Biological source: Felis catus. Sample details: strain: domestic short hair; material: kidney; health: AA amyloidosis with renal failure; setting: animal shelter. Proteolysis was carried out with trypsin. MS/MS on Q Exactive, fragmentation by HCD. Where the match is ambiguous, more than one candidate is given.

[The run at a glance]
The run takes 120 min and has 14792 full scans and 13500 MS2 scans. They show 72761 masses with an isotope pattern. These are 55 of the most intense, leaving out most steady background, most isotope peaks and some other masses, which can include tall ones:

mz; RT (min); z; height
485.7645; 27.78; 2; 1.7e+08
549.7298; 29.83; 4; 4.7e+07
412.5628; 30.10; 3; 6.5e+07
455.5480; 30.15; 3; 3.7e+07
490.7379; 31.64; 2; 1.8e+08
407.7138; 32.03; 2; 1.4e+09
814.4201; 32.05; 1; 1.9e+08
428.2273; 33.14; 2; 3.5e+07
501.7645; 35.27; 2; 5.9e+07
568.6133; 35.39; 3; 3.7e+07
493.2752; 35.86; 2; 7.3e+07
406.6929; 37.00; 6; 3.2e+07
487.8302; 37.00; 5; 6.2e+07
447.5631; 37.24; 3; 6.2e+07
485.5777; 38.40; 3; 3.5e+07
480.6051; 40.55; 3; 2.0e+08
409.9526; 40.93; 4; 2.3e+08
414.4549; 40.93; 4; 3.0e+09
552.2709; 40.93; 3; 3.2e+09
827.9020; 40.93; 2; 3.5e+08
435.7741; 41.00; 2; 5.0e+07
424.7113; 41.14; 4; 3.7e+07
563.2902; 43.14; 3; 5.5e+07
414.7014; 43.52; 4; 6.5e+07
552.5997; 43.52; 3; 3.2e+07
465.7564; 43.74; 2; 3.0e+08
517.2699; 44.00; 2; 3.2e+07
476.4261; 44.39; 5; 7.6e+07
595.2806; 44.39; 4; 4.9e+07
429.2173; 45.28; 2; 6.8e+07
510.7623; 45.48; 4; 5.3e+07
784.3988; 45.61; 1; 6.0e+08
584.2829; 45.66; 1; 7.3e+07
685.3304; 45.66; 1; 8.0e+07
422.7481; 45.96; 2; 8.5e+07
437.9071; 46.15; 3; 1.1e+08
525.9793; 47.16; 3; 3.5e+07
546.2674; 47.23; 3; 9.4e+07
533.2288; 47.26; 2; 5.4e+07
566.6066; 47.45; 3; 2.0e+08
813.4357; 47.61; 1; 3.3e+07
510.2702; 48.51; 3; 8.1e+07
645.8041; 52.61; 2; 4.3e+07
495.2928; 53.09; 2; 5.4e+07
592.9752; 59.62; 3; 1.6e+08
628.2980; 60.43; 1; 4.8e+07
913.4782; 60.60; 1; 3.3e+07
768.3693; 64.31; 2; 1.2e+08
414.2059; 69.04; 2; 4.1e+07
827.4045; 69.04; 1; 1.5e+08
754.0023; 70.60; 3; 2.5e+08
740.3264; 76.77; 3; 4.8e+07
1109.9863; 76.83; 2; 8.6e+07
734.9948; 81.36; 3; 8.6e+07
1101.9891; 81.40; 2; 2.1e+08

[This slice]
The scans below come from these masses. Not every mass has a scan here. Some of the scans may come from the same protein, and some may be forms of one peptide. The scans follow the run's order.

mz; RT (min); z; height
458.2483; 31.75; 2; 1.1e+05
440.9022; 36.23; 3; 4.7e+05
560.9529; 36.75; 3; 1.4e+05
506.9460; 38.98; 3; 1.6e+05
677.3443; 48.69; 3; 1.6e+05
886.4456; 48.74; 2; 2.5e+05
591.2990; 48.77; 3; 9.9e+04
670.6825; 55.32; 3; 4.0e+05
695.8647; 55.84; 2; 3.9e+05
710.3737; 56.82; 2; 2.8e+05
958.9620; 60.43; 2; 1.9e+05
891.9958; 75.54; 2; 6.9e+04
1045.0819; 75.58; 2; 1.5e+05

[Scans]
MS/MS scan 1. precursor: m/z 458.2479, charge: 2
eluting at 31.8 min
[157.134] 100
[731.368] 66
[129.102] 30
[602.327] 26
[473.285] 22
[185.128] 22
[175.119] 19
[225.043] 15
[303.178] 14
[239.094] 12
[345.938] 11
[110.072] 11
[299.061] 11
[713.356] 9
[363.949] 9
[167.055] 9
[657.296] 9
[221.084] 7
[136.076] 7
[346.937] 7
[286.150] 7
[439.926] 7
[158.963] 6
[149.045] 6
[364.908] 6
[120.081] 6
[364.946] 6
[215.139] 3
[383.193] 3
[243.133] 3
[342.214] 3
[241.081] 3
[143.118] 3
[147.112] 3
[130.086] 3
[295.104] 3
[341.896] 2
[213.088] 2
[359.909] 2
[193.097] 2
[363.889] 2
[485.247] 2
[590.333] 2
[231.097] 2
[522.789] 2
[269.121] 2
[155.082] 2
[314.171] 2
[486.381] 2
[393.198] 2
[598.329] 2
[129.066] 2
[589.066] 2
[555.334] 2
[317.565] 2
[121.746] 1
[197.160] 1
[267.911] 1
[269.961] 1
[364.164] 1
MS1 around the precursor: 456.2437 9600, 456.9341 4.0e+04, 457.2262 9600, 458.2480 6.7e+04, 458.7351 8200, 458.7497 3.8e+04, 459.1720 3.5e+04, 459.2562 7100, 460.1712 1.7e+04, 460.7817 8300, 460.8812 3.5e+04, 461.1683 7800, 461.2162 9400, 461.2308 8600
Top candidate: AIEEGIQR
ID confidence: confident
From: Long-chain-fatty-acid--CoA ligase ACSBG1 (ACSBG1, A0ABI7Z3X1)
Peak annotations: 175.119 (y1), 303.178 (y2), 473.285 (y4), 602.327 (y5), 731.368 (y6), 185.128 (b2), 314.171 (b3), 286.150 (y2-NH3), 713.356 (y6-H2O), 157.134 (a2), 215.139 (int. IE-CO), 243.133 (int. IE)

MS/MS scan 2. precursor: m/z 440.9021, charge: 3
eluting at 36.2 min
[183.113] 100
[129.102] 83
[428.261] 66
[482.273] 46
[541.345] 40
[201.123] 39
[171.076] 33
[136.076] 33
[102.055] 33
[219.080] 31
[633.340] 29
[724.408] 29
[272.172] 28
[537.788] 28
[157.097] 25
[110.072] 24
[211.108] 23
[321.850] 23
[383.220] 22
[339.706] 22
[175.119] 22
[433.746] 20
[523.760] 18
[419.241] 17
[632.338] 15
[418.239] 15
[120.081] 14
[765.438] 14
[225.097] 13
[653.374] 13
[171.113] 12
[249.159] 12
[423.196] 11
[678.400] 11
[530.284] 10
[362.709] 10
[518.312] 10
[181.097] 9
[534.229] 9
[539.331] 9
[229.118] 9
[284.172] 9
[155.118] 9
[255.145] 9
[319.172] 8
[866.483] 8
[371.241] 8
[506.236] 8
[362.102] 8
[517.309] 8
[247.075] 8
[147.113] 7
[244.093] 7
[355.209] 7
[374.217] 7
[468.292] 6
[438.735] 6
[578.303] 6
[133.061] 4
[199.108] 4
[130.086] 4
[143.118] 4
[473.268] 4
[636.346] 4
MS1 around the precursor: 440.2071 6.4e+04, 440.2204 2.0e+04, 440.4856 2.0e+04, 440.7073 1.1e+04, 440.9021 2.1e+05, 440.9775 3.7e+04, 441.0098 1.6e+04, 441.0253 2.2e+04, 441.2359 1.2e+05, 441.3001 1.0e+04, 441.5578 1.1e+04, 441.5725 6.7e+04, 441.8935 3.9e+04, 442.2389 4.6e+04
Top candidate: EVEPTSHLGVPR
ID confidence: confident
From: Long-chain-fatty-acid--CoA ligase ACSBG1 (ACSBG1, A0ABI7Z3X1)
Peak annotations: 175.119 (y1), 272.172 (y2), 371.241 (y3), 428.261 (y4), 541.345 (y5), 678.400 (y6), 339.706 (y6^2), 765.438 (y7), 383.220 (y7^2), 866.483 (y8), 433.746 (y8^2), 482.273 (y9^2), 321.850 (y9^3), 229.118 (b2), 255.145 (y2-NH3), 374.217 (y7-H2O^2), 473.268 (y9-H2O^2), 537.788 (y10-H2O^2), 211.108 (b2-H2O), 102.055 (a1), 201.123 (a2), 129.102 (int. GV-CO), 143.118 (int. LG-CO), 157.097 (int. GV), 171.113 (int. LG), 181.097 (int. PT-H2O), 199.108 (int. PT), 225.097 (int. SH), 423.196 (int. PTSH), 110.072 (immonium H)

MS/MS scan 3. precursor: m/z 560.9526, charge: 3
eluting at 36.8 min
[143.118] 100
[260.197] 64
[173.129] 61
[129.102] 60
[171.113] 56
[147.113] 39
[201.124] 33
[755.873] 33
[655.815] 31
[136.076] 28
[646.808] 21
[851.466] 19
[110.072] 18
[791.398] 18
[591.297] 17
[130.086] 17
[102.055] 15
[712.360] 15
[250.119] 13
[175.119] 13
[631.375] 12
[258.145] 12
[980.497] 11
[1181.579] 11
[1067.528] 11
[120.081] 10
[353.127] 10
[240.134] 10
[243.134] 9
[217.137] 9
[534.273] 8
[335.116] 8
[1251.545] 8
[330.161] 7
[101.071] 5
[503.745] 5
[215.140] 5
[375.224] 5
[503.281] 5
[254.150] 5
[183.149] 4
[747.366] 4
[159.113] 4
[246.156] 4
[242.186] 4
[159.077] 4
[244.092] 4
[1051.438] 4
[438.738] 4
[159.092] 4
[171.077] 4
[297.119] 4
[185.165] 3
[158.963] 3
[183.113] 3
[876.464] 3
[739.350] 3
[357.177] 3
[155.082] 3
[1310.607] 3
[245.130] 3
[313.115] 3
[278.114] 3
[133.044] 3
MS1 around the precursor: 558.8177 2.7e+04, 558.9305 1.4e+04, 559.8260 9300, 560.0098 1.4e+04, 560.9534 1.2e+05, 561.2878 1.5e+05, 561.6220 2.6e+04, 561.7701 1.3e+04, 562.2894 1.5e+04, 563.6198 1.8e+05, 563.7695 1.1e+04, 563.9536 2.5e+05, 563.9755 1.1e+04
Top candidate: VASLENSEGYKQDLK
ID confidence: confident
From: Cytoskeleton associated protein 4 (CKAP4, A0ABI7ZVG0)
Peak annotations: 147.113 (y1), 260.197 (y2), 375.224 (y3), 503.281 (y4), 631.375 (y5), 851.466 (y7), 980.497 (y8), 1067.528 (y9), 534.273 (y9^2), 1181.579 (y10), 591.297 (y10^2), 1310.607 (y11), 655.815 (y11^2), 712.360 (y12^2), 755.873 (y13^2), 791.398 (y14^2), 171.113 (b2), 258.145 (b3), 129.102 (y1-H2O), 130.086 (y1-NH3), 242.186 (y2-H2O), 646.808 (y11-H2O^2), 747.366 (y13-NH3^2), 240.134 (b3-H2O), 143.118 (a2), 159.077 (int. AS), 173.129 (int. SL-CO), 183.113 (int. SL-H2O), 201.124 (int. SL), 215.140 (int. LE-CO), 243.134 (int. LE), 244.092 (int. EN), 357.177 (int. LEN), 101.071 (immonium Q), 102.055 (immonium E), 136.076 (immonium Y)

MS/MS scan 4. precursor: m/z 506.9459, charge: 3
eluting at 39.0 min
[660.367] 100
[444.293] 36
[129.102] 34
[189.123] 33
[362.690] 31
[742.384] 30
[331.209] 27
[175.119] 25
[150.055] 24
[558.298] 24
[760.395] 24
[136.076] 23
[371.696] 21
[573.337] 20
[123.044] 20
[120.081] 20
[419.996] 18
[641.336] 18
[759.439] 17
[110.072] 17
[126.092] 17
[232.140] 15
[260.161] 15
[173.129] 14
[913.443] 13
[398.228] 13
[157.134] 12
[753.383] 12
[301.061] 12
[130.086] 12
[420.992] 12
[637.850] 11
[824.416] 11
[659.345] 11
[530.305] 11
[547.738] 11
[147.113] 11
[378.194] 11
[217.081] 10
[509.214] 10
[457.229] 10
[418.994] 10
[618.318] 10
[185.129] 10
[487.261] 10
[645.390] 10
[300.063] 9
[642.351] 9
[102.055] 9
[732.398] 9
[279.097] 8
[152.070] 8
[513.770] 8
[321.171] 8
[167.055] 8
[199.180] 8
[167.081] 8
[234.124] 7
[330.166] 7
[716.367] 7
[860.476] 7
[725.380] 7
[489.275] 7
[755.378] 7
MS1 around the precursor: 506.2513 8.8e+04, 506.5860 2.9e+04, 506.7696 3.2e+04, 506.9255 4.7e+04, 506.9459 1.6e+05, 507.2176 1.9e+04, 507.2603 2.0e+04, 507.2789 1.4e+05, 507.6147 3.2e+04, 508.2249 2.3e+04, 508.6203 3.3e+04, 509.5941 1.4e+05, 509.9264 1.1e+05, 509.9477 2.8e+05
Top candidate: RVGSSATTVSEIVGR
ID confidence: confident
From: Long-chain-fatty-acid--CoA ligase ACSBG1 (ACSBG1, A0ABI7Z3X1)
Peak annotations: 175.119 (y1), 232.140 (y2), 331.209 (y3), 444.293 (y4), 573.337 (y5), 660.367 (y6), 759.439 (y7), 860.476 (y8), 487.261 (b5), 558.298 (b6), 659.345 (b7), 760.395 (b8), 642.351 (y6-H2O), 120.081 (b2-NH3^2), 641.336 (b7-H2O), 321.171 (b7-H2O^2), 742.384 (b8-H2O), 371.696 (b8-H2O^2), 530.305 (a6), 732.398 (a8), 217.081 (int. SE), 330.166 (int. SEI), 102.055 (immonium E)

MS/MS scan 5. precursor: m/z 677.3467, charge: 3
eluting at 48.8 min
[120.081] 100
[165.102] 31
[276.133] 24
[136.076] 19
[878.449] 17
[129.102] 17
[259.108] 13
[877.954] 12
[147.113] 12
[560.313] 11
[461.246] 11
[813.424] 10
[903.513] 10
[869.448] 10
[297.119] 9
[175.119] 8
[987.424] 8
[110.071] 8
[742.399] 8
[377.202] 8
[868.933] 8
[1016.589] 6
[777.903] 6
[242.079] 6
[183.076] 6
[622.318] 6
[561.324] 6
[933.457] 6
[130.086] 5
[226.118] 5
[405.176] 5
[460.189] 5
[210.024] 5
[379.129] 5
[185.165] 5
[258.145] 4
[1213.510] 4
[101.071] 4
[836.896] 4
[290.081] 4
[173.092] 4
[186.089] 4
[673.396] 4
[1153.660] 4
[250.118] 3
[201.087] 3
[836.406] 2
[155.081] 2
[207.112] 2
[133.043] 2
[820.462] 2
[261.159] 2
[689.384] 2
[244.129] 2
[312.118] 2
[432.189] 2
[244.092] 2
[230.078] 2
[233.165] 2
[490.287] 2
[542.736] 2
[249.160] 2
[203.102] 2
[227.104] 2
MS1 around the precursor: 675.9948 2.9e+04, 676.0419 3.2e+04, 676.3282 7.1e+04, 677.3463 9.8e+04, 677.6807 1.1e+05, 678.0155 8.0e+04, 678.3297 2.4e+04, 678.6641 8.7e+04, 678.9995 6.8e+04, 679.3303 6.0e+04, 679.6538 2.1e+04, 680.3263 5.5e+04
Top candidate: FQEAANSEHLTLQALTEK
ID confidence: confident
From: Cytoskeleton associated protein 4 (CKAP4, A0ABI7ZVG0)
Peak annotations: 147.113 (y1), 377.202 (y3), 490.287 (y4), 561.324 (y5), 689.384 (y6), 903.513 (y8), 1016.589 (y9), 1153.660 (y10), 742.399 (y13^2), 777.903 (y14^2), 813.424 (y15^2), 276.133 (b2), 405.176 (b3), 877.954 (b16^2), 129.102 (y1-H2O), 130.086 (y1-NH3), 258.145 (y2-H2O), 869.448 (y16-NH3^2), 259.108 (b2-NH3), 868.933 (b16-H2O^2), 933.457 (b17-H2O^2), 173.092 (int. EA-CO), 183.076 (int. EA-H2O), 186.089 (int. AN), 201.087 (int. EA), 101.071 (immonium Q), 110.071 (immonium H), 120.081 (immonium F), 878.449 (b16^2 13C)

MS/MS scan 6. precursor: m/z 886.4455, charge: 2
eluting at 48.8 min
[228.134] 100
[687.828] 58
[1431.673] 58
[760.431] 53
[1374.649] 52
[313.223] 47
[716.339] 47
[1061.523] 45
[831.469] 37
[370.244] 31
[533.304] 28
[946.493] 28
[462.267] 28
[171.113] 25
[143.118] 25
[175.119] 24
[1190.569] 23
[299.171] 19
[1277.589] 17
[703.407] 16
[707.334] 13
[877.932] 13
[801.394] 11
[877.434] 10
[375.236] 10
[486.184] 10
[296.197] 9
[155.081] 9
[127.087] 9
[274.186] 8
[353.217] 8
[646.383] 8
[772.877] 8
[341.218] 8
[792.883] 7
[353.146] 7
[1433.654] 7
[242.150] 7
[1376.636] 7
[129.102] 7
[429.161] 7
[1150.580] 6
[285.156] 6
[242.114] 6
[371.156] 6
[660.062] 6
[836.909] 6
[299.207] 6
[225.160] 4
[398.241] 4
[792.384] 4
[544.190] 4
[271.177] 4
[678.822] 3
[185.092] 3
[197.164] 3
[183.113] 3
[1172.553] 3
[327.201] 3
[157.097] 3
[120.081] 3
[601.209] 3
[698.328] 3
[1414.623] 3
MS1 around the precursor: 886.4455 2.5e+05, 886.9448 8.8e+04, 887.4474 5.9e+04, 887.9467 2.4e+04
Top candidate: VAGLGPSEDDAGGLASTVR
ID confidence: confident
From: Cytoskeleton associated protein 4 (CKAP4, A0ABI7ZVG0)
Peak annotations: 175.119 (y1), 274.186 (y2), 375.236 (y3), 462.267 (y4), 533.304 (y5), 646.383 (y6), 703.407 (y7), 760.431 (y8), 831.469 (y9), 946.493 (y10), 1061.523 (y11), 1190.569 (y12), 1277.589 (y13), 1374.649 (y14), 687.828 (y14^2), 1431.673 (y15), 716.339 (y15^2), 772.877 (y16^2), 801.394 (y17^2), 836.909 (y18^2), 171.113 (b2), 228.134 (b3), 341.218 (b4), 398.241 (b5), 1172.553 (y12-H2O), 678.822 (y14-H2O^2), 707.334 (y15-H2O^2), 792.384 (y17-H2O^2), 792.883 (y17-NH3^2), 143.118 (a2), 313.223 (a4), 370.244 (a5), 877.434 (precursor-H2O^2), 877.932 (precursor-NH3^2), 127.087 (int. GP-CO), 155.081 (int. GP), 157.097 (int. PS-CO), 185.092 (int. PS), 242.114 (int. GPS), 242.150 (int. AGL), 299.171 (int. AGLG), 371.156 (int. GPSE), 429.161 (int. PSED), 544.190 (int. PSEDD)

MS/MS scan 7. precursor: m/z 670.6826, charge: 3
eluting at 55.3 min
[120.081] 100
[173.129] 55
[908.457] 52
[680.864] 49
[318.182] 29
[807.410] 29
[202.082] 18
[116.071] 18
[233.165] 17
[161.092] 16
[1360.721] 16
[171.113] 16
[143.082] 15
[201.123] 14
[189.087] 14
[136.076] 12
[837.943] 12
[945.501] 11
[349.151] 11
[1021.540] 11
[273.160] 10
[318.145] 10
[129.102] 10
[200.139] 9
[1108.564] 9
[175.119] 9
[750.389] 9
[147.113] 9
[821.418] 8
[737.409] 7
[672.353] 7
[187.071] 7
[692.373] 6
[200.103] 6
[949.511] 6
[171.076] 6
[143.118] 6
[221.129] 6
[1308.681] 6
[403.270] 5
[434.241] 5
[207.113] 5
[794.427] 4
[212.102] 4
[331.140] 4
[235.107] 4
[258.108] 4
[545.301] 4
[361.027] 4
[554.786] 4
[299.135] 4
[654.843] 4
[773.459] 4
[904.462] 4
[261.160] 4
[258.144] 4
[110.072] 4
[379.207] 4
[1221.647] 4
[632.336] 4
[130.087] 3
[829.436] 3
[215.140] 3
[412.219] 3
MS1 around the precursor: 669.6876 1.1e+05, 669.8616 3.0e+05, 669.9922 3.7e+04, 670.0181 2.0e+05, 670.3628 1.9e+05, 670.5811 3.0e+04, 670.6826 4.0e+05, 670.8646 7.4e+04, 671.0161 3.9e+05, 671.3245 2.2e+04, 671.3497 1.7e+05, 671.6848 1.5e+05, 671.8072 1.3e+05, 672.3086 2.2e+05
Top candidate: SLGEAQ(deam)LSLYGDVEELKR picked at isotope +2
ID confidence: likely
From: Cytoskeleton associated protein 4 (CKAP4, A0ABI7ZVG0), if the peptide is right
Peak annotations: 175.119 (y1), 773.459 (y6), 945.501 (y8), 1108.564 (y9), 554.786 (y9^2), 1221.647 (y10), 1308.681 (y11), 654.843 (y11^2), 904.462 (y16^2), 201.123 (b2), 258.144 (b3), 200.139 (y3-NH3^2), 908.457 (b17-H2O^2), 173.129 (a2), 258.108 (int. GEA), 136.076 (immonium Y)

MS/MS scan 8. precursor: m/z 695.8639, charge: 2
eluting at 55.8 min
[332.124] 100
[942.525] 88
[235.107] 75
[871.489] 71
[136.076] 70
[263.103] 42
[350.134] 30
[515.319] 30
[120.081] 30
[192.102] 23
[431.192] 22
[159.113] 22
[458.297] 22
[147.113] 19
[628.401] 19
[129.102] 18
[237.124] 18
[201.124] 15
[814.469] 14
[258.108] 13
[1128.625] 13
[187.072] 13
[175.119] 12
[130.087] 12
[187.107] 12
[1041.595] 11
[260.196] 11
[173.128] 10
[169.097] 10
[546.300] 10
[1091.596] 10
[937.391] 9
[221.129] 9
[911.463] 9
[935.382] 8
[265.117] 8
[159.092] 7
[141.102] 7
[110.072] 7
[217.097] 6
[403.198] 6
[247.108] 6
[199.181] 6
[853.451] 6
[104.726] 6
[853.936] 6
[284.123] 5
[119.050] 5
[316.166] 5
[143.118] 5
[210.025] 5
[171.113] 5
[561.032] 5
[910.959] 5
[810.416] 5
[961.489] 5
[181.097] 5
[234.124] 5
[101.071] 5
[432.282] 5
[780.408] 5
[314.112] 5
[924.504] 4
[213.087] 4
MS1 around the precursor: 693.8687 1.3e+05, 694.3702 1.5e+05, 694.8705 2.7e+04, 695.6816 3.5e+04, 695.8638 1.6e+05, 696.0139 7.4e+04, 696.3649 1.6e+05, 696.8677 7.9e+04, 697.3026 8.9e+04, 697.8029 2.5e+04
Top candidate: DFSVAGGELGPTLK
ID confidence: confident
From: Long-chain-fatty-acid--CoA ligase ACSBG1 (ACSBG1, A0ABI7Z3X1)
Peak annotations: 147.113 (y1), 260.196 (y2), 458.297 (y4), 515.319 (y5), 628.401 (y6), 814.469 (y8), 871.489 (y9), 942.525 (y10), 1041.595 (y11), 1128.625 (y12), 263.103 (b2), 350.134 (b3), 129.102 (y1-H2O), 130.087 (y1-NH3), 332.124 (b3-H2O), 431.192 (b4-H2O), 235.107 (a2), 143.118 (int. VA-CO), 159.113 (int. SV-CO), 169.097 (int. SV-H2O), 171.113 (int. VA), 187.072 (int. GE), 187.107 (int. SV), 120.081 (immonium F)

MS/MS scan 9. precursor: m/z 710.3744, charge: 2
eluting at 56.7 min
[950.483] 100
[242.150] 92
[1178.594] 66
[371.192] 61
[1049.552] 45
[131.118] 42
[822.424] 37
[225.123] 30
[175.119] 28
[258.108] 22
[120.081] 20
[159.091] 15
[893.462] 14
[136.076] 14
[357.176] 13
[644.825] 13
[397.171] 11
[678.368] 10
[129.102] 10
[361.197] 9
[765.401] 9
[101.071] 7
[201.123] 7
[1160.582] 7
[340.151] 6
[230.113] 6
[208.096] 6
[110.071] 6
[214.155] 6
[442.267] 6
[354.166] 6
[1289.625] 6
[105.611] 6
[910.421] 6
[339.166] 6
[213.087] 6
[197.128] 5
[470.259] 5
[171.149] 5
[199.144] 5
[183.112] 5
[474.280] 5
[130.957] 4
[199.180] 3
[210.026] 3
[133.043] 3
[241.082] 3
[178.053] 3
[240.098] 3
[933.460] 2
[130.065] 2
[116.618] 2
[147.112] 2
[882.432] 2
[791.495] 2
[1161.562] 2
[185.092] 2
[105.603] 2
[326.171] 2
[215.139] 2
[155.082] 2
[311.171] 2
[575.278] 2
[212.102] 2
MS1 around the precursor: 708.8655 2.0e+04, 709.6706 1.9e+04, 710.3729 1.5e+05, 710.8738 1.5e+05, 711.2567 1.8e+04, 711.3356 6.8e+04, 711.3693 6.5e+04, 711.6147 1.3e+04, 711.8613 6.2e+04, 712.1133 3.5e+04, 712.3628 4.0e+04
Top candidate: IQEVGAGSGFLWR
ID confidence: confident
From: Long-chain-fatty-acid--CoA ligase ACSBG1 (ACSBG1, A0ABI7Z3X1)
Peak annotations: 175.119 (y1), 361.197 (y2), 474.280 (y3), 678.368 (y5), 765.401 (y6), 822.424 (y7), 893.462 (y8), 950.483 (y9), 1049.552 (y10), 1178.594 (y11), 242.150 (b2), 371.192 (b3), 470.259 (b4), 933.460 (y9-NH3), 1160.582 (y11-H2O), 1161.562 (y11-NH3), 1289.625 (y12-NH3), 644.825 (y12-H2O^2), 225.123 (b2-NH3), 354.166 (b3-NH3), 214.155 (a2), 442.267 (a4), 230.113 (int. QE-CO), 240.098 (int. QE-H2O), 258.108 (int. QE), 339.166 (int. QEV-H2O), 357.176 (int. QEV), 101.071 (immonium Q), 120.081 (immonium F), 159.091 (immonium W)

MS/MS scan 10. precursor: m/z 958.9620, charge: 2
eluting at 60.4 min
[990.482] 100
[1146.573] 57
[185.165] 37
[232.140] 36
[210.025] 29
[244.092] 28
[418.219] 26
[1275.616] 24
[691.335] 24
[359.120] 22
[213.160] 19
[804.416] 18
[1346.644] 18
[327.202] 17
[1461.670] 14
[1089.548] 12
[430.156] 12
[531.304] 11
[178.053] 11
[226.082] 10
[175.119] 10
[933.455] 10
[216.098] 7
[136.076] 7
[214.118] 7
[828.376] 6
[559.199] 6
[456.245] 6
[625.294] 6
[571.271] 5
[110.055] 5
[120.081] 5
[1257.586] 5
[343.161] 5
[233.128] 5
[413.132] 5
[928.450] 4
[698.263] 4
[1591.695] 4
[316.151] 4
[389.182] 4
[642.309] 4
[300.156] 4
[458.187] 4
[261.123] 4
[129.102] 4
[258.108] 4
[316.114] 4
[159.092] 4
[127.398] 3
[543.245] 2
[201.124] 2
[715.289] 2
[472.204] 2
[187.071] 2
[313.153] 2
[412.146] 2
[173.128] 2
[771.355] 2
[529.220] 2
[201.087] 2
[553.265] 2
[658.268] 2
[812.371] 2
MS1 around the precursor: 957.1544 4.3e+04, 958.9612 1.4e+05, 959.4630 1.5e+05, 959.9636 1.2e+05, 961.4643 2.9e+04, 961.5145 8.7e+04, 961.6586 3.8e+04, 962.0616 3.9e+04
Top candidate: LVNEDAEGVGEIC(cam)LWGR
ID confidence: confident
From: Long-chain-fatty-acid--CoA ligase ACSBG1 (ACSBG1, A0ABI7Z3X1)
Peak annotations: 175.119 (y1), 232.140 (y2), 418.219 (y3), 531.304 (y4), 691.335 (y5), 804.416 (y6), 933.455 (y7), 990.482 (y8), 1089.548 (y9), 1146.573 (y10), 1275.616 (y11), 1346.644 (y12), 1461.670 (y13), 213.160 (b2), 327.202 (b3), 456.245 (b4), 571.271 (b5), 642.309 (b6), 771.355 (b7), 828.376 (b8), 553.265 (b5-H2O), 185.165 (a2), 187.071 (int. DA), 201.087 (int. AE), 214.118 (int. VN), 216.098 (int. NE-CO), 226.082 (int. NE-H2O), 244.092 (int. NE), 258.108 (int. AEG), 300.156 (int. GEI), 316.114 (int. EDA), 343.161 (int. VNE), 359.120 (int. NED), 430.156 (int. NEDA), 458.187 (int. VNED), 159.092 (immonium W)

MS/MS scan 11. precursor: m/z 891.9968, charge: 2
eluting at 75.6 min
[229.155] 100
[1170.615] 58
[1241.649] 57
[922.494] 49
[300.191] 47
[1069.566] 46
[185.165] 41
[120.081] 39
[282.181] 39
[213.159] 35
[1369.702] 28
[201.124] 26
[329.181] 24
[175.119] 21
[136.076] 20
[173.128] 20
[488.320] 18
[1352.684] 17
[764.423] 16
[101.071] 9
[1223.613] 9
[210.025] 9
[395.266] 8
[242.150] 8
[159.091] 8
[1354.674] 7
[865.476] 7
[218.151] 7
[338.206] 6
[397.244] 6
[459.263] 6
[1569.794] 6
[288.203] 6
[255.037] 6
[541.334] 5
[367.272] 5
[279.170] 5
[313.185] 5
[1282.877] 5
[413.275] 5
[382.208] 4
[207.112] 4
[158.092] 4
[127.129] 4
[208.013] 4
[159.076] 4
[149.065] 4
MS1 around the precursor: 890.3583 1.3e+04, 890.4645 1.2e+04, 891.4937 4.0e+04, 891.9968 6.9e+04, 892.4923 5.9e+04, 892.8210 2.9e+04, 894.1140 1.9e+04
Top candidate: VLSLQATFGTFESILR picked at isotope +1
ID confidence: confident
From: Cytoskeleton associated protein 4 (CKAP4, A0ABI7ZVG0)
Peak annotations: 175.119 (y1), 288.203 (y2), 488.320 (y4), 764.423 (y6), 865.476 (y7), 922.494 (y8), 1069.566 (y9), 1170.615 (y10), 1241.649 (y11), 1369.702 (y12), 213.159 (b2), 300.191 (b3), 413.275 (b4), 541.334 (b5), 158.092 (y1-NH3), 1352.684 (y12-NH3), 282.181 (b3-H2O), 395.266 (b4-H2O), 185.165 (a2), 159.076 (int. GT), 173.128 (int. LS-CO), 201.124 (int. LS), 242.150 (int. LQ), 313.185 (int. LQA), 329.181 (int. SLQ), 101.071 (immonium Q), 120.081 (immonium F)

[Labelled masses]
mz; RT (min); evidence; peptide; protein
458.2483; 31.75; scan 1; AIEEGIQR; ACSBG1
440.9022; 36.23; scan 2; EVEPTSHLGVPR; ACSBG1
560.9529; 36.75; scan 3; VASLENSEGYKQDLK; CKAP4
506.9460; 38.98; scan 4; RVGSSATTVSEIVGR; ACSBG1
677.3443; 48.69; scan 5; FQEAANSEHLTLQALTEK; CKAP4
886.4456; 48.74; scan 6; VAGLGPSEDDAGGLASTVR; CKAP4
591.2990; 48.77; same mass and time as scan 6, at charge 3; VAGLGPSEDDAGGLASTVR; CKAP4
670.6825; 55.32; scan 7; SLGEAQ(deam)LSLYGDVEELKR picked at isotope +2 (uncertain); CKAP4, if the peptide is right
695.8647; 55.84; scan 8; DFSVAGGELGPTLK; ACSBG1
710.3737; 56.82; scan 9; IQEVGAGSGFLWR; ACSBG1
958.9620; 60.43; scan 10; LVNEDAEGVGEIC(cam)LWGR; ACSBG1
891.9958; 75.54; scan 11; VLSLQATFGTFESILR picked at isotope +1; CKAP4
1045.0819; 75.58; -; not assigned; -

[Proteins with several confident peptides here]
- Scans 1, 2, 4, 8, 9 and 10: 6 peptides of Long-chain-fatty-acid--CoA ligase ACSBG1 (ACSBG1, A0ABI7Z3X1). These scans cover residues 434-445, 454-466, 575-591, 706-720, 728-735 and 756-769 of its 792 residues.
- Scans 3, 5, 6 and 11: 4 peptides of Cytoskeleton associated protein 4 (CKAP4, A0ABI7ZVG0). These scans cover residues 147-162, 258-272, 323-340 and 439-457 of its 586 residues. Scan 7 may belong here too.